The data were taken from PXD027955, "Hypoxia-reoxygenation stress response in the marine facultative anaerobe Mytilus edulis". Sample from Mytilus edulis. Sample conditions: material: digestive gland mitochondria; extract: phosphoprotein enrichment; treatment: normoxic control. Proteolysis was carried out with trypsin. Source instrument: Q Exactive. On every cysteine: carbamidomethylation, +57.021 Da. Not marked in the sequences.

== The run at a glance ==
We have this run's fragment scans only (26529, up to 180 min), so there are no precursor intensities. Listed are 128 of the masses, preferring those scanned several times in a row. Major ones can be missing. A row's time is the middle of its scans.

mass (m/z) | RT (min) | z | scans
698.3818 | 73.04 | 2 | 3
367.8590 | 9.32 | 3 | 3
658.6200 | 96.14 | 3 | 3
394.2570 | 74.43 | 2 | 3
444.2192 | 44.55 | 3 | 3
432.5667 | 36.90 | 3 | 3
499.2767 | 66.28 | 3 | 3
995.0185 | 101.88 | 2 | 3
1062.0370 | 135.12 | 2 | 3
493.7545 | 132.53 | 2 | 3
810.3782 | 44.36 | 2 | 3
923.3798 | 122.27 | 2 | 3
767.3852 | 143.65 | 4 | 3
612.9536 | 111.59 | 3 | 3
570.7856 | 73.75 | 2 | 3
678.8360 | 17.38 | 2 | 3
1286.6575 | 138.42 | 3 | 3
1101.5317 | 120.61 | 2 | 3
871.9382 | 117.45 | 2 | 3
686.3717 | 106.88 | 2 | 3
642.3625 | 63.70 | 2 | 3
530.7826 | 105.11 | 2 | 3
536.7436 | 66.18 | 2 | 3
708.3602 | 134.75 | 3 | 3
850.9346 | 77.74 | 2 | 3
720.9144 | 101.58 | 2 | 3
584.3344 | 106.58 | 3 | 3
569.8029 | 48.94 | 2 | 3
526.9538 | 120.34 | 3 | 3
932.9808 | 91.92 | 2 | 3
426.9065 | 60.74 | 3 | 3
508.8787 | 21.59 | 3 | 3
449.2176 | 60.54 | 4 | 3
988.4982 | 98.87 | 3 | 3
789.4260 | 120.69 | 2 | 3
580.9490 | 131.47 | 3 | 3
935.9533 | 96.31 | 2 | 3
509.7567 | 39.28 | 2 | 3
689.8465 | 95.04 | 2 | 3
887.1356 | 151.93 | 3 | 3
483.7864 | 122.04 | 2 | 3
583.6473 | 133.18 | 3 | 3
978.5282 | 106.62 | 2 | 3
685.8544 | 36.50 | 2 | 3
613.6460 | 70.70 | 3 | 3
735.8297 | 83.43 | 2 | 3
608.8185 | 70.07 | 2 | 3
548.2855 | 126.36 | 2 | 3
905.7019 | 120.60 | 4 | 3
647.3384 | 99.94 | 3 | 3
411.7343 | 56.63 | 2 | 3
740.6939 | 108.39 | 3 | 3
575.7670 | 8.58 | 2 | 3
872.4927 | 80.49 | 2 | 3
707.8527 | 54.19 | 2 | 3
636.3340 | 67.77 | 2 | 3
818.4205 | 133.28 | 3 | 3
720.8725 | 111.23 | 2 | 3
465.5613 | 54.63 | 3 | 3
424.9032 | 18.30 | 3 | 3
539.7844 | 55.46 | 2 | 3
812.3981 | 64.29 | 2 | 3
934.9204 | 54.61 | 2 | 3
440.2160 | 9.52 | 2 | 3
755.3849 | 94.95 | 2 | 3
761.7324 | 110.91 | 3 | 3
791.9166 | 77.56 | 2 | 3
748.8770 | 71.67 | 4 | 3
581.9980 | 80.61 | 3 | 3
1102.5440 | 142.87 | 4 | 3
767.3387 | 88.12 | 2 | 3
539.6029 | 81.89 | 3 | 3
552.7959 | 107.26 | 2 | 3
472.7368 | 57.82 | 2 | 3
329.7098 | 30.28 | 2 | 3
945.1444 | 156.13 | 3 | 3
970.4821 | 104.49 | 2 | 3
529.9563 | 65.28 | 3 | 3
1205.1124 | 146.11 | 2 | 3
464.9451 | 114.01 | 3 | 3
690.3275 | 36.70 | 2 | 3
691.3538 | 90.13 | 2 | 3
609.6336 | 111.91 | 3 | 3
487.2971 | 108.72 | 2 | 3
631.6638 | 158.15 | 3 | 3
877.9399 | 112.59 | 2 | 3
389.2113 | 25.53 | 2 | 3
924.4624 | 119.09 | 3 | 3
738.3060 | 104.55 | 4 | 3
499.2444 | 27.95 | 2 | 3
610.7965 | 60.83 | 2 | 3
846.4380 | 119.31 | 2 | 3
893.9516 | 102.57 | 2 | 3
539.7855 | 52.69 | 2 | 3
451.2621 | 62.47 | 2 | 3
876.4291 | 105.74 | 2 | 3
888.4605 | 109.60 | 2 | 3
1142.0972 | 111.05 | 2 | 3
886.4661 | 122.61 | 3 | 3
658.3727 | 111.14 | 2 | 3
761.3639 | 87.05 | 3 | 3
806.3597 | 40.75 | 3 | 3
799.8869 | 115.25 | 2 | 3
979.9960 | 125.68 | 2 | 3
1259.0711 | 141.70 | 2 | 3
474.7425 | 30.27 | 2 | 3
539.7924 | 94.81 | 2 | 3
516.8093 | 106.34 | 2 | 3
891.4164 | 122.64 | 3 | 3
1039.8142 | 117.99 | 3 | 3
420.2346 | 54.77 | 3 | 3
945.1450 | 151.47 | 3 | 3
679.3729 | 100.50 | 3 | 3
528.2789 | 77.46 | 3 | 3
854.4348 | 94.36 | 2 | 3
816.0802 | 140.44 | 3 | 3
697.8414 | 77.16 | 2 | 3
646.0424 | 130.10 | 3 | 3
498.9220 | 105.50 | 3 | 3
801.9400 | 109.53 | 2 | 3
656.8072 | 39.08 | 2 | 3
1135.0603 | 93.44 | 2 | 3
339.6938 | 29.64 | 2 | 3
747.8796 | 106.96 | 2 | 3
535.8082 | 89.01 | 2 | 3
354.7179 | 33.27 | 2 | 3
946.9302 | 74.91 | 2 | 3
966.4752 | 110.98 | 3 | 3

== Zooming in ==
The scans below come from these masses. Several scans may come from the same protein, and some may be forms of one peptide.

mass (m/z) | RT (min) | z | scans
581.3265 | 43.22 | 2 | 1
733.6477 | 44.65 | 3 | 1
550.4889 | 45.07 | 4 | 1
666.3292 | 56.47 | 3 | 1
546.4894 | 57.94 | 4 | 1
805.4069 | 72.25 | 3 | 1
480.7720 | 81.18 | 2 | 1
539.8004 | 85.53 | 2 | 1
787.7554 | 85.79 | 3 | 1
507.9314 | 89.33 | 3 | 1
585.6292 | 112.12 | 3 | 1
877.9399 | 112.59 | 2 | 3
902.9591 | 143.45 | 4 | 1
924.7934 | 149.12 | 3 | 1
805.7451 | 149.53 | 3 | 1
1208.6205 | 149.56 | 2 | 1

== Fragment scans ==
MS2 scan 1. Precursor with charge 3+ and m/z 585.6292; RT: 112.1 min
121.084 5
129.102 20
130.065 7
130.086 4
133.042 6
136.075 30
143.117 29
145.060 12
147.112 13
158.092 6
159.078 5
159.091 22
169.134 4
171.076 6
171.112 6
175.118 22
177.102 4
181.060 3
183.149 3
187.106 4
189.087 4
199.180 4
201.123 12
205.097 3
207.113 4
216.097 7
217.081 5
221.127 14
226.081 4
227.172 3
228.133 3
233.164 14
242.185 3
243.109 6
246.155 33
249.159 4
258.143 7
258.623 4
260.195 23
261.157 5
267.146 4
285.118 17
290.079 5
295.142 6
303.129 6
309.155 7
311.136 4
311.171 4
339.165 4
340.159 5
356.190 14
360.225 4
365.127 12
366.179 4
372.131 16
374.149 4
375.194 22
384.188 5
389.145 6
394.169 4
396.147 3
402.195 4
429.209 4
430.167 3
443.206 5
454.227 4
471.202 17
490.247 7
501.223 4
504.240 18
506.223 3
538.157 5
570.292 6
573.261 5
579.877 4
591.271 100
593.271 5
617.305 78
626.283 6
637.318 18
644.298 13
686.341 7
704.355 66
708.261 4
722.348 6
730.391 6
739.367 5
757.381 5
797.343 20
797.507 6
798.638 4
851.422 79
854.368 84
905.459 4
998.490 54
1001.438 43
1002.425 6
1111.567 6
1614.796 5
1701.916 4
Interpretation: SGASVNQLFFLSEEAR
Estimated confidence: 99%
Source protein: LLGL (MEDL_1869, A0A8S3PRL2)
Matched peaks:
* 145.06 = b2
* 158.09 = y1-NH3
* 175.12 = y1
* 216.10 = b3
* 246.16 = y2
* 258.14 = int(ASV)
* 285.12 = b4-H2O
* 303.13 = b4
* 356.19 = int(NQL)
* 375.19 = y3
* 384.19 = b5-H2O
* 402.20 = b5
* 429.21 = int(SVNQ)
* 504.24 = y4
* 573.26 = y5-H2O
* 591.27 = y5
* 626.28 = b7-H2O
* 644.30 = b7
* 686.34 = y6-H2O
* 704.36 = y6
* 739.37 = b8-H2O
* 757.38 = b8
* 851.42 = y7
* 998.49 = y8
* 1111.57 = y9

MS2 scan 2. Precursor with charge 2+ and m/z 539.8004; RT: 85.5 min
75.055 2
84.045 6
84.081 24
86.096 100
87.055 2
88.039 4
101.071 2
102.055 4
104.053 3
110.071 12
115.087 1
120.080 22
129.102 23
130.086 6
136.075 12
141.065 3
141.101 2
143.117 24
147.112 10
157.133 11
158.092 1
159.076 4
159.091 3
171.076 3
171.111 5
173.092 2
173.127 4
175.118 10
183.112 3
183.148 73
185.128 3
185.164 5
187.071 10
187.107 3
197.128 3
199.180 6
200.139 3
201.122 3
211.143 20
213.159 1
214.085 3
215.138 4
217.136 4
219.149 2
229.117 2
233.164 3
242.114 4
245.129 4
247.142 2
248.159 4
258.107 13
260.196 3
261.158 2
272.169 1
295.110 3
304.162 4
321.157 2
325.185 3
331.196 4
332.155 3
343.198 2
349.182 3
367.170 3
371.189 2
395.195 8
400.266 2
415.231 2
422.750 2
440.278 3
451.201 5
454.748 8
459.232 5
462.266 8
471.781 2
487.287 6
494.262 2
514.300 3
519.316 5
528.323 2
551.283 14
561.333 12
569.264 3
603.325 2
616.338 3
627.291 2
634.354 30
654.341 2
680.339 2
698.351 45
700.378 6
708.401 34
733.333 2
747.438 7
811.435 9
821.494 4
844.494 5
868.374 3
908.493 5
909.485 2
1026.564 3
Interpretation: ADAIFVISSR
Estimated confidence: 90%
Source protein: Uncharacterized protein (MEDL_38907, A0A8S3T4K1)
Matched peaks:
* 86.10 = immonium L/I
* 88.04 = immonium D
* 120.08 = immonium F
* 158.09 = y1-NH3
* 159.08 = a2
* 175.12 = y1
* 187.07 = b2
* 258.11 = b3
* 332.16 = y3-NH3
* 343.20 = a4
* 349.18 = y3
* 371.19 = b4
* 462.27 = y4
* 561.33 = y5
* 708.40 = y6
Likely also present: GIPIFGVM(+15.99)TK, charge 2, m/z 539.80; its peaks: y1 147.11, b2 171.11, y2 248.16, y3 395.20, y4 494.26, y5 551.28, y6 698.35, y7 811.44, y8 908.49

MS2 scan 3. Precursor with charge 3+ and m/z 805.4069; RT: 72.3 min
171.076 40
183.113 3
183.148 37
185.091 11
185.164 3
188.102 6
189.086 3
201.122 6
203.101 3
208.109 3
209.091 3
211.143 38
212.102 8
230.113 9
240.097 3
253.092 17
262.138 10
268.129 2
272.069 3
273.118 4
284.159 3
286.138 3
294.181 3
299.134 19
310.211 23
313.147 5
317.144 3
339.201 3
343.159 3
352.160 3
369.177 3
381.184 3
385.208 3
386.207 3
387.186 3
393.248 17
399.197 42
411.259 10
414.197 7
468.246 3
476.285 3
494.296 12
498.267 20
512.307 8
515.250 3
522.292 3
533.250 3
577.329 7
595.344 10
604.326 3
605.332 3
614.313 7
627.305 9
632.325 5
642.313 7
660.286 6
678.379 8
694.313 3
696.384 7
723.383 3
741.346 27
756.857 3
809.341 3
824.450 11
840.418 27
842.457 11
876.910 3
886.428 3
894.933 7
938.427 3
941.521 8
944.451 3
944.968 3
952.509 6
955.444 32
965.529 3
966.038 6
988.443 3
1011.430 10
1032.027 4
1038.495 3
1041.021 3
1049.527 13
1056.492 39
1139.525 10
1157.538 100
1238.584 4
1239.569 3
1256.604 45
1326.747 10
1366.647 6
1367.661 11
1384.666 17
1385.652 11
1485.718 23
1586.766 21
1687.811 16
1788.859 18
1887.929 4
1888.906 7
Interpretation: STQPIVTTTTQVTTDVNEVHDK
Estimated confidence: 99%
Source protein: a variant or close relative of LLGL (MEDL_1869, A0A8S3PRL2)
Matched peaks:
* 171.08 = b2-H2O
* 183.11 = int(VT-H2O)
* 183.15 = int(PI-CO)
* 185.09 = int(TT-H2O)
* 189.09 = b2
* 201.12 = int(VT)
* 203.10 = int(TT)
* 211.14 = int(PI)
* 212.10 = int(TQ-H2O)
* 230.11 = int(TQ)
* 253.09 = int(HD)
* 262.14 = y2
* 299.13 = b3-H2O
* 310.21 = int(PIV)
* 317.14 = b3
* 339.20 = int(QPI)
* 343.16 = int(VNE)
* 352.16 = int(VHD)
* 381.18 = y3-H2O
* 399.20 = y3
* 411.26 = int(PIVT)
* 414.20 = b4
* 498.27 = y4
* 512.31 = int(PIVTT)
* 627.31 = y5
* 741.35 = y6
* 840.42 = y7
* 886.43 = y16-NH3²⁺
* 894.93 = y16²⁺
* 938.43 = y8-NH3
* 955.44 = y8
* 1041.02 = y19-NH3²⁺
* 1049.53 = y19²⁺
* 1056.49 = y9
* 1139.53 = y10-H2O
* 1157.54 = y10
* 1238.58 = y11-H2O
* 1239.57 = y11-NH3
* 1256.60 = y11
* 1366.65 = y12-H2O
* 1384.67 = y12
* 1485.72 = y13
* 1586.77 = y14
* 1687.81 = y15
* 1788.86 = y16
* 1887.93 = y17

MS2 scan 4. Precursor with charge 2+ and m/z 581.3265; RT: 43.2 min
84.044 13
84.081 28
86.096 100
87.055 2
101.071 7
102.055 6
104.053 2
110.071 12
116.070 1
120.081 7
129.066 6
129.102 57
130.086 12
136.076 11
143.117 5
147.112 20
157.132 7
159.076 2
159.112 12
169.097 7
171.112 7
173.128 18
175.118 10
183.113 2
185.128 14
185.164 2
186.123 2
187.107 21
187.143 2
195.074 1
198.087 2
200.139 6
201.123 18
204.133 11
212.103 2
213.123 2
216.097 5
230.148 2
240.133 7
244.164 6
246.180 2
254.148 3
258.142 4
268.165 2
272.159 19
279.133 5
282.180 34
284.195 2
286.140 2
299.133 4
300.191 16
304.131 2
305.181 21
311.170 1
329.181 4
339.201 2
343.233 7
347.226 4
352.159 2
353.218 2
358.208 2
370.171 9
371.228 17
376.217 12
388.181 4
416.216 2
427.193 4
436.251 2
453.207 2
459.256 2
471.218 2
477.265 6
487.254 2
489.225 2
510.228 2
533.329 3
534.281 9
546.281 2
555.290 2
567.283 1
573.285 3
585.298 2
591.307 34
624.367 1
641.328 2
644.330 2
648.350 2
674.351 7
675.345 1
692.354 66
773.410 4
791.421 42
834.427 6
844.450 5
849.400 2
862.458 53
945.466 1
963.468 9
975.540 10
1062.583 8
Interpretation: VSIAVTGGTATGK
Estimated confidence: 99%
Source protein: Uncharacterized protein (MEDL_38907, A0A8S3T4K1)
Matched peaks:
* 84.08 = immonium K-NH3
* 86.10 = immonium L/I
* 129.10 = y1-H2O
* 130.09 = y1-NH3
* 143.12 = int(AV-CO)
* 147.11 = y1
* 157.13 = int(IA-CO)
* 159.08 = int(TG)
* 159.11 = a2
* 169.10 = b2-H2O
* 171.11 = int(AV)
* 173.13 = int(SI-CO)
* 183.11 = int(SI-H2O)
* 185.13 = int(IA)
* 186.12 = y2-H2O
* 187.11 = b2
* 198.09 = int(TGG-H2O)
* 201.12 = int(SI)
* 204.13 = y2
* 216.10 = int(TGG)
* 240.13 = int(VTG-H2O)
* 254.15 = int(SIA-H2O)
* 258.14 = int(VTG)
* 272.16 = int(SIA)
* 282.18 = b3-H2O
* 284.20 = int(IAV)
* 300.19 = b3
* 305.18 = y3
* 329.18 = int(AVTG)
* 343.23 = a4
* 353.22 = b4-H2O
* 358.21 = y4-H2O
* 371.23 = b4
* 376.22 = y4
* 459.26 = y5-H2O
* 477.27 = y5
* 534.28 = y6
* 591.31 = y7
* 692.35 = y8
* 773.41 = y9-H2O
* 791.42 = y9
* 844.45 = y10-H2O
* 862.46 = y10
* 975.54 = y11
* 1062.58 = y12

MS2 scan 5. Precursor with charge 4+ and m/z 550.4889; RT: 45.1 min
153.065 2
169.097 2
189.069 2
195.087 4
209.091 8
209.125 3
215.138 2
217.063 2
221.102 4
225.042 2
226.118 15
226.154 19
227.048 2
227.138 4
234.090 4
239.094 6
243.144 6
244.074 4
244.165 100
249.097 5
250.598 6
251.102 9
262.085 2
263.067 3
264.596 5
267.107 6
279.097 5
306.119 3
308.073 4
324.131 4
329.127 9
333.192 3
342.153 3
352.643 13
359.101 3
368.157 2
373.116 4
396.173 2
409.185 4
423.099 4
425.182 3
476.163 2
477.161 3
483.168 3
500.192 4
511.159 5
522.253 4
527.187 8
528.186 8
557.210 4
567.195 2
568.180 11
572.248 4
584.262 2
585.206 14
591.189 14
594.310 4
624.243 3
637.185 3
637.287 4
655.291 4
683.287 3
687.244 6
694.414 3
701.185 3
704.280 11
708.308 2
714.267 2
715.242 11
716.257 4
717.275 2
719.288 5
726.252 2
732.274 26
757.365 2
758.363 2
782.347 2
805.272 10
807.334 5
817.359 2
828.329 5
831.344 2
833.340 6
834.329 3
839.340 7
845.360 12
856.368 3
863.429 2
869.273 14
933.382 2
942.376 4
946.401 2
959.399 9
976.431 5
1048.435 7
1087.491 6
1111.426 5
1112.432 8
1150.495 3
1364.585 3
Interpretation: CTEHGFINKPACM(+15.99)DYDPK
Estimated confidence: 99%
Source protein: LLGL (MEDL_1869, A0A8S3PRL2)
Matched peaks:
* 226.15 = y2-H2O
* 227.14 = y2-NH3
* 234.09 = a2
* 244.07 = b2-H2O
* 244.17 = y2
* 262.09 = b2
* 264.60 = b4²⁺
* 306.12 = int(EHG-H2O)
* 324.13 = int(EHG)
* 329.13 = int(PAC)
* 342.15 = int(HGF)
* 368.16 = int(TEH)
* 373.12 = b3-H2O
* 423.10 = int(CM(+15.99)D)
* 476.16 = int(PACM(+15.99))
* 500.19 = a4
* 522.25 = y4
* 528.19 = b4
* 557.21 = a5
* 567.20 = b5-H2O
* 584.26 = b10-NH3²⁺
* 585.21 = b5
* 591.19 = int(PACM(+15.99)D)
* 637.29 = y5
* 704.28 = a6
* 708.31 = b12²⁺
* 714.27 = b6-H2O
* 732.27 = b6
* 817.36 = a7
* 839.34 = b14²⁺
* 845.36 = b7
* 942.38 = b8-NH3
* 959.40 = b8
* 1048.44 = y9-CH4SO
* 1087.49 = b9
* 1112.43 = y9

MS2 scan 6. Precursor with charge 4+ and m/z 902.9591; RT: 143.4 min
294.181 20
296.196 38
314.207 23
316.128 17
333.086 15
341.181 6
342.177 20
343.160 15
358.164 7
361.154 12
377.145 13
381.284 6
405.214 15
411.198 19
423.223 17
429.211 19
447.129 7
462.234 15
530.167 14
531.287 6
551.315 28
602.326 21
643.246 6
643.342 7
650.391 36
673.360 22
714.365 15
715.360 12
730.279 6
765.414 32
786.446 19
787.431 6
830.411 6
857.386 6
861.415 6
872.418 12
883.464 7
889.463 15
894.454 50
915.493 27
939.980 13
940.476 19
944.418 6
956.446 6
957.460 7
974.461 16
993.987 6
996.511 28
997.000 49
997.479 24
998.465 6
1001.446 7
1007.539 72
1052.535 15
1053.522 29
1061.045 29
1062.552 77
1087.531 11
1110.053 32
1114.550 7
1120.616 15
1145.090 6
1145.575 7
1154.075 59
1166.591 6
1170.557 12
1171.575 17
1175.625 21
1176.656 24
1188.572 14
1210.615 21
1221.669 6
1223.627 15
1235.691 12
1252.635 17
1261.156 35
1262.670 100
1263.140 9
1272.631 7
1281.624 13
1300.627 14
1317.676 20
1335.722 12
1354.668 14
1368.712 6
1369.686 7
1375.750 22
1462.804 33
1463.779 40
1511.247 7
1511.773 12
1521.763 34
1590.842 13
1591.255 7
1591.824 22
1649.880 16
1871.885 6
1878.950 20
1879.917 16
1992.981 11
Interpretation: LISLCGDNTITLWEINDKGENTILEDVKEFK as its M+1 isotope
Estimated confidence: 99%
Source protein: LLGL (MEDL_1869, A0A8S3PRL2)
Matched peaks:
* 294.18 = y2
* 296.20 = b3-H2O
* 314.21 = b3
* 316.13 = int(WE)
* 333.09 = int(CGD)
* 343.16 = int(IND)
* 361.15 = int(SLC)
* 405.21 = y3-H2O
* 411.20 = int(LWE-H2O)
* 423.22 = y3
* 429.21 = int(LWE)
* 447.13 = int(CGDN)
* 551.32 = y4
* 602.33 = y10-H2O²⁺
* 650.39 = y5
* 765.41 = y6
* 894.45 = y7
* 939.98 = y16²⁺
* 940.48 = y16²⁺ isotope
* 956.45 = b9-H2O
* 974.46 = b9
* 996.51 = y17²⁺
* 1007.54 = y8
* 1052.54 = y18-NH3²⁺
* 1061.05 = y18²⁺
* 1062.55 = b28³⁺
* 1087.53 = b10
* 1120.62 = y9
* 1145.09 = y19-H2O²⁺
* 1145.58 = y19-NH3²⁺
* 1154.08 = y19²⁺
* 1171.58 = b11-NH3
* 1188.57 = b11
* 1210.62 = y20²⁺
* 1221.67 = y10
* 1252.64 = y21-NH3²⁺
* 1261.16 = y21²⁺
* 1317.68 = y22²⁺
* 1335.72 = y11
* 1511.25 = y26²⁺
* 1521.76 = y13
* 1591.26 = y27²⁺
* 1649.88 = y14
* 1878.95 = y16

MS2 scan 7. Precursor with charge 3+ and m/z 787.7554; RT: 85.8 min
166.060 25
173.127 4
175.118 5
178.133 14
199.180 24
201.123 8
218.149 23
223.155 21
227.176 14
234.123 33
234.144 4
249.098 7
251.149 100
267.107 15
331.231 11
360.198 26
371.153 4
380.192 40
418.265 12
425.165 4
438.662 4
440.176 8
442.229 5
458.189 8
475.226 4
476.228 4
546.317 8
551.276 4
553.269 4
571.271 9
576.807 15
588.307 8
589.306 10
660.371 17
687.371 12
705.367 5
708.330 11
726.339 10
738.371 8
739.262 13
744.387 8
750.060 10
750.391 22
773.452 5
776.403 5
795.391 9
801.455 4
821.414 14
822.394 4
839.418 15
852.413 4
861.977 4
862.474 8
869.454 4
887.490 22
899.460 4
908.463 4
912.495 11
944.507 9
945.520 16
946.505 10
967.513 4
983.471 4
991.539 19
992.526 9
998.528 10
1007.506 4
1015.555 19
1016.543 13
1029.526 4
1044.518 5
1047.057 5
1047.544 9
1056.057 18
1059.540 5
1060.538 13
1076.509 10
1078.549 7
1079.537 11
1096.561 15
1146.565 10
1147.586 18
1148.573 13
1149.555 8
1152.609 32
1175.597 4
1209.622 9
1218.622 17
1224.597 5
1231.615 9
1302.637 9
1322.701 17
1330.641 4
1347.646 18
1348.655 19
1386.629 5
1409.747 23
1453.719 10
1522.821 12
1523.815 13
Interpretation: LHESATSILSGIHQNINQSLAK
Estimated confidence: 99%
Source protein: Uncharacterized protein (MEDL_38907, A0A8S3T4K1)
Matched peaks:
* 201.12 = y2-NH3
* 218.15 = y2
* 223.16 = a2
* 249.10 = int(HE-H2O)
* 251.15 = b2
* 267.11 = int(HE)
* 331.23 = y3
* 380.19 = b3
* 418.27 = y4
* 546.32 = y5
* 576.81 = y10²⁺
* 660.37 = y6
* 705.37 = y13²⁺
* 708.33 = b7-H2O
* 726.34 = b7
* 750.06 = y21³⁺
* 750.39 = y21³⁺ isotope
* 773.45 = y7
* 821.41 = b8-H2O
* 839.42 = b8
* 861.98 = y16²⁺
* 862.47 = y16²⁺ isotope
* 887.49 = y8
* 899.46 = b17-H2O²⁺
* 908.46 = b17²⁺
* 912.50 = y17²⁺
* 991.54 = y19²⁺
* 998.53 = y9-NH3
* 1007.51 = b19-NH3²⁺
* 1015.56 = y9
* 1047.06 = y20-H2O²⁺
* 1047.54 = y20-NH3²⁺
* 1056.06 = y20²⁺
* 1078.55 = b11-H2O
* 1096.56 = b11
* 1152.61 = y10
* 1322.70 = y12
* 1409.75 = y13
* 1522.82 = y14
* 1523.82 = y14 isotope
Likely also present: LIEASDGSIVIDGQR, charge 2, m/z 786.91; its peaks: y1 175.12, b2 227.18, y3 360.20, y4 475.23, y5 588.31, y6 687.37, y9 944.51, y10 1059.54, y11 1146.57

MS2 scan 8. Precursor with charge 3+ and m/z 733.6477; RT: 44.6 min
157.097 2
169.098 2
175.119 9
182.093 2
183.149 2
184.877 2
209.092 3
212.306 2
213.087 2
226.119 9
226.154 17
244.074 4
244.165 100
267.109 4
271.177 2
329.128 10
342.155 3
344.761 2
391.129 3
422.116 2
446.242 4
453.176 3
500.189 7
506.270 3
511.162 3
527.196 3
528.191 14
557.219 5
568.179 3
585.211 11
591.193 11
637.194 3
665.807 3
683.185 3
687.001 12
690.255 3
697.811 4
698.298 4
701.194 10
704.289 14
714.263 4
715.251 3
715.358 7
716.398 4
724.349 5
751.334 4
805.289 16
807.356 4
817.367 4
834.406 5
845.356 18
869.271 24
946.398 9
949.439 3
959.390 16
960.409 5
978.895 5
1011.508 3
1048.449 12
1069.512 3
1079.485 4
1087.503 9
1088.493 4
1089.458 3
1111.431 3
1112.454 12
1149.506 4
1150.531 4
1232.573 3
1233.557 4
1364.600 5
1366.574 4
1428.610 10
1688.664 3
Same neutral mass as scan 5, at another charge and at about the same time. The peaks in common include that scan's b4, b5, b7, b8, b9, y2 and y9.
Interpretation: CTEHGFINKPACM(+15.99)DYDPK
Estimated confidence: 90%
Source protein: LLGL (MEDL_1869, A0A8S3PRL2)
Matched peaks:
* 226.15 = y2-H2O
* 244.07 = b2-H2O
* 244.17 = y2
* 329.13 = int(PAC)
* 342.16 = int(HGF)
* 391.13 = b3
* 528.19 = b4
* 557.22 = a5
* 585.21 = b5
* 591.19 = int(PACM(+15.99)D)
* 714.26 = b6-H2O
* 817.37 = a7
* 845.36 = b7
* 959.39 = b8
* 960.41 = y16-H2O²⁺
* 1048.45 = y9-CH4SO
* 1087.50 = b9
* 1112.45 = y9

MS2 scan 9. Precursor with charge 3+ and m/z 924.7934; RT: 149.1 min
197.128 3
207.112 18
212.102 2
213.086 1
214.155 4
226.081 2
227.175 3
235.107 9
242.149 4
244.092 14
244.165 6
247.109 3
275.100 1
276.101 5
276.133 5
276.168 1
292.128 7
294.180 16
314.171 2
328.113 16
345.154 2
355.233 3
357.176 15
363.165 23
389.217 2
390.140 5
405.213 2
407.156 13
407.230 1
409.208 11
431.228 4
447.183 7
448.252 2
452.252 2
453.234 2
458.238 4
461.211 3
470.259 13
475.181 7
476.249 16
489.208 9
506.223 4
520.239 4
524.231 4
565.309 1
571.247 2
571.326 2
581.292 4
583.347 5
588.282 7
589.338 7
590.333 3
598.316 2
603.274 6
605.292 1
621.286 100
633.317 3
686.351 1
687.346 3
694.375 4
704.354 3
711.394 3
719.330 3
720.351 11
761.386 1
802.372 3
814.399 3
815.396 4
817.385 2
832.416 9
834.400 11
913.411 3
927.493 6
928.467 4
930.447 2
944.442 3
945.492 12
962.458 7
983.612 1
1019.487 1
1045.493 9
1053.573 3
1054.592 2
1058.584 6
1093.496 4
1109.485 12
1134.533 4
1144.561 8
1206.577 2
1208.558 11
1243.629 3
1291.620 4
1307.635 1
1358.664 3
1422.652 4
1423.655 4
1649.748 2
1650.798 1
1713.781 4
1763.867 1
Interpretation: SFQLLDQIIYQDVVM(+15.99)QNVPDDFK as its M+1 isotope
Estimated confidence: 99%
Source protein: a variant or close relative of LLGL (MEDL_1869, A0A8S3PRL2)
Matched peaks:
* 197.13 = int(VP)
* 207.11 = a2
* 213.09 = int(PD)
* 214.16 = int(QL-CO)
* 227.18 = int(LL)
* 235.11 = b2
* 242.15 = int(QL)
* 244.09 = int(DQ)
* 247.11 = int(VM(+15.99))
* 276.10 = int(M(+15.99)Q)
* 276.13 = int(FQ)
* 276.17 = y2-H2O
* 292.13 = int(YQ)
* 294.18 = y2
* 314.17 = int(DVV)
* 328.11 = int(PDD)
* 345.15 = b3-H2O
* 355.23 = int(QLL)
* 357.18 = int(LDQ)
* 363.17 = b3
* 389.22 = int(FQL)
* 390.14 = int(M(+15.99)QN)
* 405.21 = int(IYQ)
* 407.16 = int(YQD)
* 409.21 = y3
* 448.25 = a4
* 458.24 = b4-H2O
* 470.26 = int(QLLD)
* 475.18 = int(PDDF)
* 476.25 = b4
* 489.21 = int(VM(+15.99)QN)
* 506.22 = y4-H2O
* 520.24 = int(IYQD)
* 524.23 = y4
* 571.33 = b5-H2O
* 589.34 = b5
* 603.27 = y5-H2O
* 621.29 = y5
* 686.35 = b6-H2O
* 687.35 = b6-NH3
* 704.35 = b6
* 720.35 = y6
* 814.40 = b7-H2O
* 815.40 = b7-NH3
* 817.39 = y7-NH3
* 832.42 = b7
* 834.40 = y7
* 927.49 = b8-H2O
* 928.47 = b8-NH3
* 944.44 = y8-H2O
* 945.49 = b8
* 962.46 = y8
* 1045.49 = y9-CH4SO
* 1058.58 = b9
* 1109.49 = y9
* 1144.56 = y10-CH4SO
* 1208.56 = y10
* 1243.63 = y11-CH4SO
* 1307.64 = y11
* 1422.65 = y12
* 1423.66 = y12 isotope
* 1713.78 = y14

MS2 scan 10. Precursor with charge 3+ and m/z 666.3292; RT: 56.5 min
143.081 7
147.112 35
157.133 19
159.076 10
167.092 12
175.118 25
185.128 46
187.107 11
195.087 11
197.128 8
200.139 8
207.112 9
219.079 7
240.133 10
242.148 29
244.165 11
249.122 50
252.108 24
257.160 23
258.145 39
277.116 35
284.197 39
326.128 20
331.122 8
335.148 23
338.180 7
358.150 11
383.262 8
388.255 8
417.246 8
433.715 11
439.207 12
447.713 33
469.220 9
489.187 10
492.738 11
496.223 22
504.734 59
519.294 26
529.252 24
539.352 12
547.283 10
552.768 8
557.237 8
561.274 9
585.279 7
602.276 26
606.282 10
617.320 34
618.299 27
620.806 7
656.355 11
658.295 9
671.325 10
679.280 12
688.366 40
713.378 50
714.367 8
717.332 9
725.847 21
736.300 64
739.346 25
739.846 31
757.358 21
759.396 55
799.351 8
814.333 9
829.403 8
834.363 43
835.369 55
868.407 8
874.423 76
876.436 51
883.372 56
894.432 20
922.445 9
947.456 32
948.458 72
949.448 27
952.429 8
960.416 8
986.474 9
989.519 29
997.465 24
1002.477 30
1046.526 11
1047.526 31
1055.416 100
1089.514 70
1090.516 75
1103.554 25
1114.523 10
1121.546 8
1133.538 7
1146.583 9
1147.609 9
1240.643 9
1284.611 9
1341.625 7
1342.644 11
Interpretation: ASFNHTVHNLYGHMLQK
Estimated confidence: 99%
Source protein: NDRG1 (MEDL_17547, A0A8S3R4N5)
Matched peaks:
* 147.11 = y1
* 159.08 = b2
* 257.16 = y2-H2O
* 258.15 = y2-NH3
* 326.13 = int(GHM)
* 338.18 = int(HTV)
* 358.15 = int(YGH)
* 388.26 = y3
* 439.21 = b8-NH3²⁺
* 447.71 = b8²⁺
* 489.19 = int(YGHM)
* 496.22 = b9-NH3²⁺
* 504.73 = b9²⁺
* 519.29 = y4
* 529.25 = a5
* 552.77 = b10-NH3²⁺
* 557.24 = b5
* 561.27 = b10²⁺
* 620.81 = y10²⁺
* 656.36 = y5
* 658.30 = b6
* 671.33 = b12²⁺
* 713.38 = y6
* 739.35 = b7-H2O
* 739.85 = b13²⁺
* 757.36 = b7
* 876.44 = y7
* 894.43 = b8
* 989.52 = y8
* 1103.55 = y9
* 1121.55 = b10
* 1284.61 = b11
* 1341.63 = b12

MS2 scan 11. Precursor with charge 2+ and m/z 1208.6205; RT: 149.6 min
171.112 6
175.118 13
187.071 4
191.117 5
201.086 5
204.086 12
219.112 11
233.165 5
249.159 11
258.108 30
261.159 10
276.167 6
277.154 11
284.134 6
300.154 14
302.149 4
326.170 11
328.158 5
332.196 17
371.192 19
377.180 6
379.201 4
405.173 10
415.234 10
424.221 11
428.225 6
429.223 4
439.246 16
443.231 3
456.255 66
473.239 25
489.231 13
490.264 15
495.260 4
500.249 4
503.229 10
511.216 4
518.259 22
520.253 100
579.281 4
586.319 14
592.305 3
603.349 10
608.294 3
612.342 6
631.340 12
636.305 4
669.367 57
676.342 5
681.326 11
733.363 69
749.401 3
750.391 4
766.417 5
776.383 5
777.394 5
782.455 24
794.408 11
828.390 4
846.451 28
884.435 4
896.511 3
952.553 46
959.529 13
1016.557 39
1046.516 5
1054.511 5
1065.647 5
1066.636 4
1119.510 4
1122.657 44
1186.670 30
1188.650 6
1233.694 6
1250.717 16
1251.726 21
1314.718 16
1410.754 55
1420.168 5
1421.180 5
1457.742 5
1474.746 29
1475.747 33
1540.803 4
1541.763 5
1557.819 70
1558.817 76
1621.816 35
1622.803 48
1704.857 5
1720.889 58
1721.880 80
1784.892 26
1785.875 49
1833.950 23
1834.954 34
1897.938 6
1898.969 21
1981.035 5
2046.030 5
Interpretation: LGEAFLYFCQGLGLIGGVPM(+15.99)TR as its M+1 isotope
Estimated confidence: 95%
Source protein: NDRG1 (MEDL_17547, A0A8S3R4N5)
Matched peaks:
* 171.11 = b2
* 175.12 = y1
* 258.11 = int(GEA)
* 276.17 = y2
* 300.15 = b3
* 332.20 = int(AFL)
* 371.19 = b4
* 405.17 = int(GEAF)
* 424.22 = int(FLY)
* 456.26 = y4-CH4SO
* 490.26 = a5
* 495.26 = int(AFLY)
* 500.25 = b5-H2O
* 503.23 = y4-NH3
* 518.26 = b5
* 520.25 = y4
* 603.35 = a6
* 612.34 = y6-CH4SO
* 631.34 = b6
* 669.37 = y7-CH4SO
* 676.34 = y6
* 733.36 = y7
* 782.46 = y8-CH4SO
* 794.41 = b7
* 846.45 = y8
* 884.44 = y16-NH3²⁺
* 952.55 = y10-CH4SO
* 959.53 = y9
* 1016.56 = y10
* 1122.66 = y12-CH4SO
* 1186.67 = y12
* 1250.72 = y13-CH4SO
* 1251.73 = y13-CH4SO isotope
* 1314.72 = y13
* 1410.75 = y14-CH4SO
* 1474.75 = y14
* 1475.75 = y14 isotope
* 1557.82 = y15-CH4SO
* 1558.82 = y15-CH4SO isotope
* 1621.82 = y15
* 1720.89 = y16-CH4SO
* 1721.88 = b16-H2O
* 1784.89 = y16
* 1981.04 = y18-CH4SO

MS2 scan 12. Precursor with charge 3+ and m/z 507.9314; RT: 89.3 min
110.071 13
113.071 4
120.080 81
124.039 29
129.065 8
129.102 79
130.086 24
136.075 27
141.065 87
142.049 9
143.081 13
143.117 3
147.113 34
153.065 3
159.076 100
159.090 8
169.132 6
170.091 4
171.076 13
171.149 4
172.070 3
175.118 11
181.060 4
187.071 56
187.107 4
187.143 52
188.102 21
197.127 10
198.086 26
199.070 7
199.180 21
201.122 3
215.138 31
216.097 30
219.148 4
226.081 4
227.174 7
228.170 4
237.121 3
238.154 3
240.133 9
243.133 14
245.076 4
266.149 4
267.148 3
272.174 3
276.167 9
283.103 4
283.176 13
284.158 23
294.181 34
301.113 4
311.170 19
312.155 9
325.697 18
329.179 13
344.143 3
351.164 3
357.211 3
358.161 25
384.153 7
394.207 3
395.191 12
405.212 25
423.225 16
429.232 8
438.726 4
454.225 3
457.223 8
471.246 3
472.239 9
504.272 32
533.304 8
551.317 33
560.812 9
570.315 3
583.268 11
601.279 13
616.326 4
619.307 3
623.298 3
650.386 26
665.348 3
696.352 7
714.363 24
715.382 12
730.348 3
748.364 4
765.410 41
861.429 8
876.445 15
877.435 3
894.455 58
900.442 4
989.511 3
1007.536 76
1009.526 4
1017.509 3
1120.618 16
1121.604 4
Interpretation: GENTILEDVKEFK
Estimated confidence: 99%
Source protein: LLGL (MEDL_1869, A0A8S3PRL2)
Matched peaks:
* 120.08 = immonium F
* 129.10 = y1-H2O
* 130.09 = y1-NH3
* 147.11 = y1
* 159.08 = a2
* 187.07 = b2
* 187.14 = int(TI-CO)
* 188.10 = int(NT-CO)
* 197.13 = int(TI-H2O)
* 198.09 = int(NT-H2O)
* 199.18 = int(IL-CO)
* 215.14 = int(TI)
* 216.10 = int(NT)
* 227.17 = int(IL)
* 228.17 = int(VK)
* 243.13 = int(LE)
* 245.08 = int(ED)
* 283.10 = b3-H2O
* 294.18 = y2
* 301.11 = b3
* 311.17 = int(NTI-H2O)
* 325.70 = y5²⁺
* 329.18 = int(NTI)
* 344.14 = int(EDV)
* 357.21 = int(VKE)
* 358.16 = int(LED)
* 384.15 = b4-H2O
* 405.21 = y3-H2O
* 423.23 = y3
* 438.73 = y7-H2O²⁺
* 471.25 = int(ILED)
* 472.24 = int(EDVK)
* 504.27 = y8²⁺
* 533.30 = y4-H2O
* 551.32 = y4
* 560.81 = y9²⁺
* 650.39 = y5
* 765.41 = y6
* 876.45 = y7-H2O
* 877.44 = y7-NH3
* 894.46 = y7
* 1007.54 = y8
* 1120.62 = y9

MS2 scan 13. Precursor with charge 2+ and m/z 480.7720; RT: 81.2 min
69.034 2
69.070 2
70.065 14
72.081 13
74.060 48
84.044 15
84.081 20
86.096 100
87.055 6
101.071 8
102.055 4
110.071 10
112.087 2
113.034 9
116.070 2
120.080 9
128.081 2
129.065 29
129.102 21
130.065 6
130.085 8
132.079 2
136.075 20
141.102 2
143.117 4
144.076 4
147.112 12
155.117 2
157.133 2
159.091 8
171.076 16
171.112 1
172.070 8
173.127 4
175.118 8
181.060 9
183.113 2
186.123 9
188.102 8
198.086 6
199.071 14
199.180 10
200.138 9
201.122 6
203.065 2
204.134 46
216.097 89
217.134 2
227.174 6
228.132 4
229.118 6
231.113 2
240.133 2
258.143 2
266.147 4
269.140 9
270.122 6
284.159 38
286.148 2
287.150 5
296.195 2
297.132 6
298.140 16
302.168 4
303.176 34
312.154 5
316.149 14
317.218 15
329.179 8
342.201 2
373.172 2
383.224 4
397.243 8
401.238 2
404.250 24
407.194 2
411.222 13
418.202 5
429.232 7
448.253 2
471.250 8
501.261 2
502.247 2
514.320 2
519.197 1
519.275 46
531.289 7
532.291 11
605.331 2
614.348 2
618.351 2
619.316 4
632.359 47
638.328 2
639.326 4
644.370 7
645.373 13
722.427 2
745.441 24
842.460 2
Interpretation: TNILDSIGK
Estimated confidence: 99%
Source protein: NDRG1 (MEDL_17547, A0A8S3R4N5)
Matched peaks:
* 74.06 = a1
* 84.08 = immonium K-NH3
* 86.10 = immonium L/I
* 87.06 = immonium N
* 129.10 = y1-H2O
* 130.09 = y1-NH3
* 143.12 = int(IG-CO)
* 147.11 = y1
* 171.11 = int(IG)
* 173.13 = int(SI-CO)
* 183.11 = int(SI-H2O)
* 186.12 = y2-H2O
* 188.10 = a2
* 198.09 = b2-H2O
* 199.07 = b2-NH3
* 199.18 = int(IL-CO)
* 200.14 = int(NI-CO)
* 201.12 = int(SI)
* 203.07 = int(DS)
* 204.13 = y2
* 216.10 = b2
* 227.17 = int(IL)
* 228.13 = int(NI)
* 229.12 = int(LD)
* 240.13 = int(SIG-H2O)
* 258.14 = int(SIG)
* 298.14 = int(LDS-H2O)
* 312.15 = b3-NH3
* 316.15 = int(LDS)
* 317.22 = y3
* 329.18 = b3
* 342.20 = int(ILD)
* 373.17 = int(DSIG)
* 404.25 = y4
* 429.23 = int(ILDS)
* 501.26 = y5-H2O
* 502.25 = y5-NH3
* 519.28 = y5
* 614.35 = y6-H2O
* 632.36 = y6
* 745.44 = y7
* 842.46 = y8-NH3

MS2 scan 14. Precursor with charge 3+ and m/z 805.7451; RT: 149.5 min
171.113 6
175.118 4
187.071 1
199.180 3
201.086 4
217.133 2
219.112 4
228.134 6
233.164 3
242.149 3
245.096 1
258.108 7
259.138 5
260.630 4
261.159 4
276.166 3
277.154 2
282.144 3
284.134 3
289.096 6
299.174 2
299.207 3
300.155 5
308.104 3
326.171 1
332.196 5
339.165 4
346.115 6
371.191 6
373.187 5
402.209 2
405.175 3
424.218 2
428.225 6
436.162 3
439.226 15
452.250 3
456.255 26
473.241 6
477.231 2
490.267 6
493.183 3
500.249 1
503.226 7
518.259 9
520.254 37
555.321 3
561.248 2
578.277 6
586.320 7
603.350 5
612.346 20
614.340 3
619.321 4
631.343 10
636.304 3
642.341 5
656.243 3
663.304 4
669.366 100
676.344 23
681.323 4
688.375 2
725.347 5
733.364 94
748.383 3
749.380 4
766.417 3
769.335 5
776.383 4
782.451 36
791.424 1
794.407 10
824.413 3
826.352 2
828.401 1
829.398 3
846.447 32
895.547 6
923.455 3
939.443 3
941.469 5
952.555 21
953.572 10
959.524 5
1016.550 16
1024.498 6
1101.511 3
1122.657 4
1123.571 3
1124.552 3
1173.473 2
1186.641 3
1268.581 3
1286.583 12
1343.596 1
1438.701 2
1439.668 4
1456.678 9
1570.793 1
Interpretation: LGEAFLYFCQGLGLIGGVPM(+15.99)TR
Estimated confidence: 99%
Source protein: NDRG1 (MEDL_17547, A0A8S3R4N5)
Matched peaks:
* 171.11 = b2
* 175.12 = y1
* 187.07 = int(GE)
* 201.09 = int(EA)
* 219.11 = int(AF)
* 228.13 = int(GLG)
* 233.16 = int(FL-CO)
* 245.10 = int(PM(+15.99))
* 258.11 = int(GEA)
* 259.14 = y2-NH3
* 260.63 = y4²⁺
* 261.16 = int(FL)
* 276.17 = y2
* 277.15 = int(LY)
* 282.14 = b3-H2O
* 289.10 = int(CQ)
* 300.16 = b3
* 308.10 = int(FC)
* 332.20 = int(AFL)
* 346.12 = int(CQG)
* 371.19 = b4
* 405.18 = int(GEAF)
* 436.16 = int(FCQ)
* 456.26 = y4-CH4SO
* 490.27 = a5
* 493.18 = int(FCQG)
* 500.25 = b5-H2O
* 503.23 = y4-NH3
* 518.26 = b5
* 520.25 = y4
* 555.32 = y5-CH4SO
* 603.35 = a6
* 612.35 = y6-CH4SO
* 619.32 = y5
* 631.34 = b6
* 669.37 = y7-CH4SO
* 676.34 = y6
* 733.36 = y7
* 782.45 = y8-CH4SO
* 794.41 = b7
* 846.45 = y8
* 923.46 = b8-H2O
* 941.47 = b8
* 952.56 = y10-CH4SO
* 959.52 = y9
* 1016.55 = y10
* 1101.51 = b9
* 1122.66 = y12-CH4SO
* 1268.58 = b11-H2O
* 1286.58 = b11
* 1439.67 = b13-NH3
* 1456.68 = b13

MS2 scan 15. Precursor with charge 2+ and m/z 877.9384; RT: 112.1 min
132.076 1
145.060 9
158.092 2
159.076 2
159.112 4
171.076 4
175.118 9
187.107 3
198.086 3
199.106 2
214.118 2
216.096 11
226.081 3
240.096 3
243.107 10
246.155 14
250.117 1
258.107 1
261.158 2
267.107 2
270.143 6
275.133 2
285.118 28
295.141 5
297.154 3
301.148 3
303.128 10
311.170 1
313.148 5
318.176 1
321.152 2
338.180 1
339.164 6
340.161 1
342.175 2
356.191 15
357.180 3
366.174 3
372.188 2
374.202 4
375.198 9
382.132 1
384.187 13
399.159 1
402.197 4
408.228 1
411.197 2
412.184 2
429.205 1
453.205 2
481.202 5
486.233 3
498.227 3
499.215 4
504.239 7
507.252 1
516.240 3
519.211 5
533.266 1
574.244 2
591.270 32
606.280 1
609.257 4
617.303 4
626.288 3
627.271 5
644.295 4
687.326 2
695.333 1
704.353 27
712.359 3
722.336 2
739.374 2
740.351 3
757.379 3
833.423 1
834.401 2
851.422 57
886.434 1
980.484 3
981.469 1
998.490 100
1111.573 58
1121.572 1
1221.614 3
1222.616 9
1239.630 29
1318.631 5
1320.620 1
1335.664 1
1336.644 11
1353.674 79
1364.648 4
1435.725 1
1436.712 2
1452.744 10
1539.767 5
Same neutral mass as scan 1, in a different charge state and at about the same time. Recurring here: scan 1's y2, y3, y4, y5, y6, y7, y8 and y9.
Interpretation: SGASVNQLFFLSEEAR
Estimated confidence: 99%
Source protein: LLGL (MEDL_1869, A0A8S3PRL2)
Matched peaks:
* 145.06 = b2
* 158.09 = y1-NH3
* 159.08 = int(AS)
* 159.11 = int(SV-CO)
* 175.12 = y1
* 187.11 = int(SV)
* 198.09 = b3-H2O
* 214.12 = int(VN)
* 216.10 = b3
* 243.11 = int(NQ)
* 246.16 = y2
* 261.16 = int(LF)
* 275.13 = a4
* 285.12 = b4-H2O
* 295.14 = int(FF)
* 301.15 = int(SVN)
* 303.13 = b4
* 342.18 = int(VNQ)
* 356.19 = int(NQL)
* 372.19 = int(ASVN)
* 374.20 = a5
* 375.20 = y3
* 384.19 = b5-H2O
* 402.20 = b5
* 408.23 = int(LFF)
* 429.21 = int(SVNQ)
* 486.23 = y4-H2O
* 498.23 = b6-H2O
* 499.22 = b6-NH3
* 504.24 = y4
* 516.24 = b6
* 574.24 = y5-NH3
* 591.27 = y5
* 626.29 = b7-H2O
* 627.27 = b7-NH3
* 644.30 = b7
* 687.33 = y6-NH3
* 704.35 = y6
* 739.37 = b8-H2O
* 740.35 = b8-NH3
* 757.38 = b8
* 834.40 = y7-NH3
* 851.42 = y7
* 886.43 = b9-H2O
* 980.48 = y8-H2O
* 981.47 = y8-NH3
* 998.49 = y8
* 1111.57 = y9
* 1221.61 = y10-H2O
* 1239.63 = y10
* 1335.66 = y11-H2O
* 1336.64 = y11-NH3
* 1353.67 = y11
* 1435.73 = y12-NH3
* 1452.74 = y12
* 1539.77 = y13

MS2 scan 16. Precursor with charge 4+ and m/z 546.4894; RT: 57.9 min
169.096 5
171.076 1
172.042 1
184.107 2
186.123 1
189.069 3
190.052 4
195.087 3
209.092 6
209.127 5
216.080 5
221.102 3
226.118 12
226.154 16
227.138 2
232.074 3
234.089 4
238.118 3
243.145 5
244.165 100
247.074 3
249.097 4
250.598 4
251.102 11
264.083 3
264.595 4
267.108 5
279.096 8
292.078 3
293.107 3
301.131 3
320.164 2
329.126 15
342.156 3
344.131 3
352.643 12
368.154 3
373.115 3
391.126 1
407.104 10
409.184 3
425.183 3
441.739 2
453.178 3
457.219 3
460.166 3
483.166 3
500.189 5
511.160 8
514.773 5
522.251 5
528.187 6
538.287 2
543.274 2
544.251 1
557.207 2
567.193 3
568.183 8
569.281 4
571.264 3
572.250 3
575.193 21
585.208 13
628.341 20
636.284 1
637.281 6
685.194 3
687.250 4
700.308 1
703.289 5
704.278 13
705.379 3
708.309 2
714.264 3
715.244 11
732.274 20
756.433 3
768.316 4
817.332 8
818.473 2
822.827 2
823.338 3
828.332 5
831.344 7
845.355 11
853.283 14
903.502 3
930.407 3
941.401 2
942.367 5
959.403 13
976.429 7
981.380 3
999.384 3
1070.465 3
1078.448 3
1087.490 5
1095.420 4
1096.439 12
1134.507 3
Compared with scan 8, this peptide measures about 15.99 Da lighter. The peaks in common include that scan's b3, b4, b5, b7, b8, b9 and y2. Moved by the same mass: that scan's y9 to 1096.44.
Interpretation: CTEHGFINKPACMDYDPK
Estimated confidence: 99%
Source protein: LLGL (MEDL_1869, A0A8S3PRL2)
Matched peaks:
* 169.10 = int(PA)
* 195.09 = int(HG)
* 226.15 = y2-H2O
* 227.14 = y2-NH3
* 232.07 = int(AC)
* 234.09 = a2
* 243.15 = int(NK)
* 244.17 = y2
* 247.07 = int(MD)
* 249.10 = int(EH-H2O)
* 251.10 = int(DY-CO)
* 264.08 = int(CM-CO)
* 264.60 = b4²⁺
* 267.11 = int(EH)
* 279.10 = int(DY)
* 292.08 = int(CM)
* 293.11 = b5²⁺
* 329.13 = int(PAC)
* 342.16 = int(HGF)
* 368.15 = int(TEH)
* 373.12 = b3-H2O
* 391.13 = b3
* 407.10 = int(CMD)
* 457.22 = int(KPAC)
* 460.17 = int(PACM)
* 500.19 = a4
* 522.25 = y4
* 528.19 = b4
* 544.25 = b9²⁺
* 557.21 = a5
* 567.19 = b5-H2O
* 575.19 = int(PACMD)
* 585.21 = b5
* 637.28 = y5
* 704.28 = a6
* 708.31 = b12²⁺
* 714.26 = b6-H2O
* 732.27 = b6
* 768.32 = y6
* 822.83 = b14-NH3²⁺
* 831.34 = b14²⁺
* 845.36 = b7
* 941.40 = b8-H2O
* 942.37 = b8-NH3
* 959.40 = b8
* 981.38 = y8-H2O
* 999.38 = y8
* 1070.47 = b9-NH3
* 1087.49 = b9
* 1096.44 = y9

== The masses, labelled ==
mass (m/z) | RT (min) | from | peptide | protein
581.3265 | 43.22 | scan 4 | VSIAVTGGTATGK | Uncharacterized protein (A0A8S3T4K1)
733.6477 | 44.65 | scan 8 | CTEHGFINKPACM(+15.99)DYDPK | LLGL (A0A8S3PRL2)
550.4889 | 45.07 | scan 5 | CTEHGFINKPACM(+15.99)DYDPK | LLGL (A0A8S3PRL2)
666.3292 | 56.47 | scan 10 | ASFNHTVHNLYGHMLQK | NDRG1 (A0A8S3R4N5)
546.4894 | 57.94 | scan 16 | CTEHGFINKPACMDYDPK | LLGL (A0A8S3PRL2)
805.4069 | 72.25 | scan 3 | STQPIVTTTTQVTTDVNEVHDK | a variant or close relative of LLGL (A0A8S3PRL2)
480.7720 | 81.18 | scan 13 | TNILDSIGK | NDRG1 (A0A8S3R4N5)
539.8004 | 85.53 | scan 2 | ADAIFVISSR | Uncharacterized protein (A0A8S3T4K1)
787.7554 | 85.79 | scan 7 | LHESATSILSGIHQNINQSLAK | Uncharacterized protein (A0A8S3T4K1)
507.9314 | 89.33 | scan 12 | GENTILEDVKEFK | LLGL (A0A8S3PRL2)
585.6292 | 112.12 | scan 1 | SGASVNQLFFLSEEAR | LLGL (A0A8S3PRL2)
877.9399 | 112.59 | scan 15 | SGASVNQLFFLSEEAR | LLGL (A0A8S3PRL2)
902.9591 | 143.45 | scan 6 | LISLCGDNTITLWEINDKGENTILEDVKEFK as its M+1 isotope | LLGL (A0A8S3PRL2)
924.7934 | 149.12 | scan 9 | SFQLLDQIIYQDVVM(+15.99)QNVPDDFK as its M+1 isotope | a variant or close relative of LLGL (A0A8S3PRL2)
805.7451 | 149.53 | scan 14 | LGEAFLYFCQGLGLIGGVPM(+15.99)TR | NDRG1 (A0A8S3R4N5)
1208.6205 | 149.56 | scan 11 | LGEAFLYFCQGLGLIGGVPM(+15.99)TR as its M+1 isotope | NDRG1 (A0A8S3R4N5)

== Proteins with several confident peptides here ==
- Scans 1, 3, 5, 6, 8, 9, 12, 15 and 16: 6 peptides of LLGL (MEDL_1869, A0A8S3PRL2) or of its close relatives.
- Scans 2, 4 and 7: 3 peptides of Uncharacterized protein (MEDL_38907, A0A8S3T4K1). These scans cover residues 40-52, 92-113 and 119-128 of its 313 residues.
- Scans 10, 11, 13 and 14: 3 peptides of NDRG1 (MEDL_17547, A0A8S3R4N5). These scans cover residues 223-231, 244-260 and 285-306 of its 366 residues.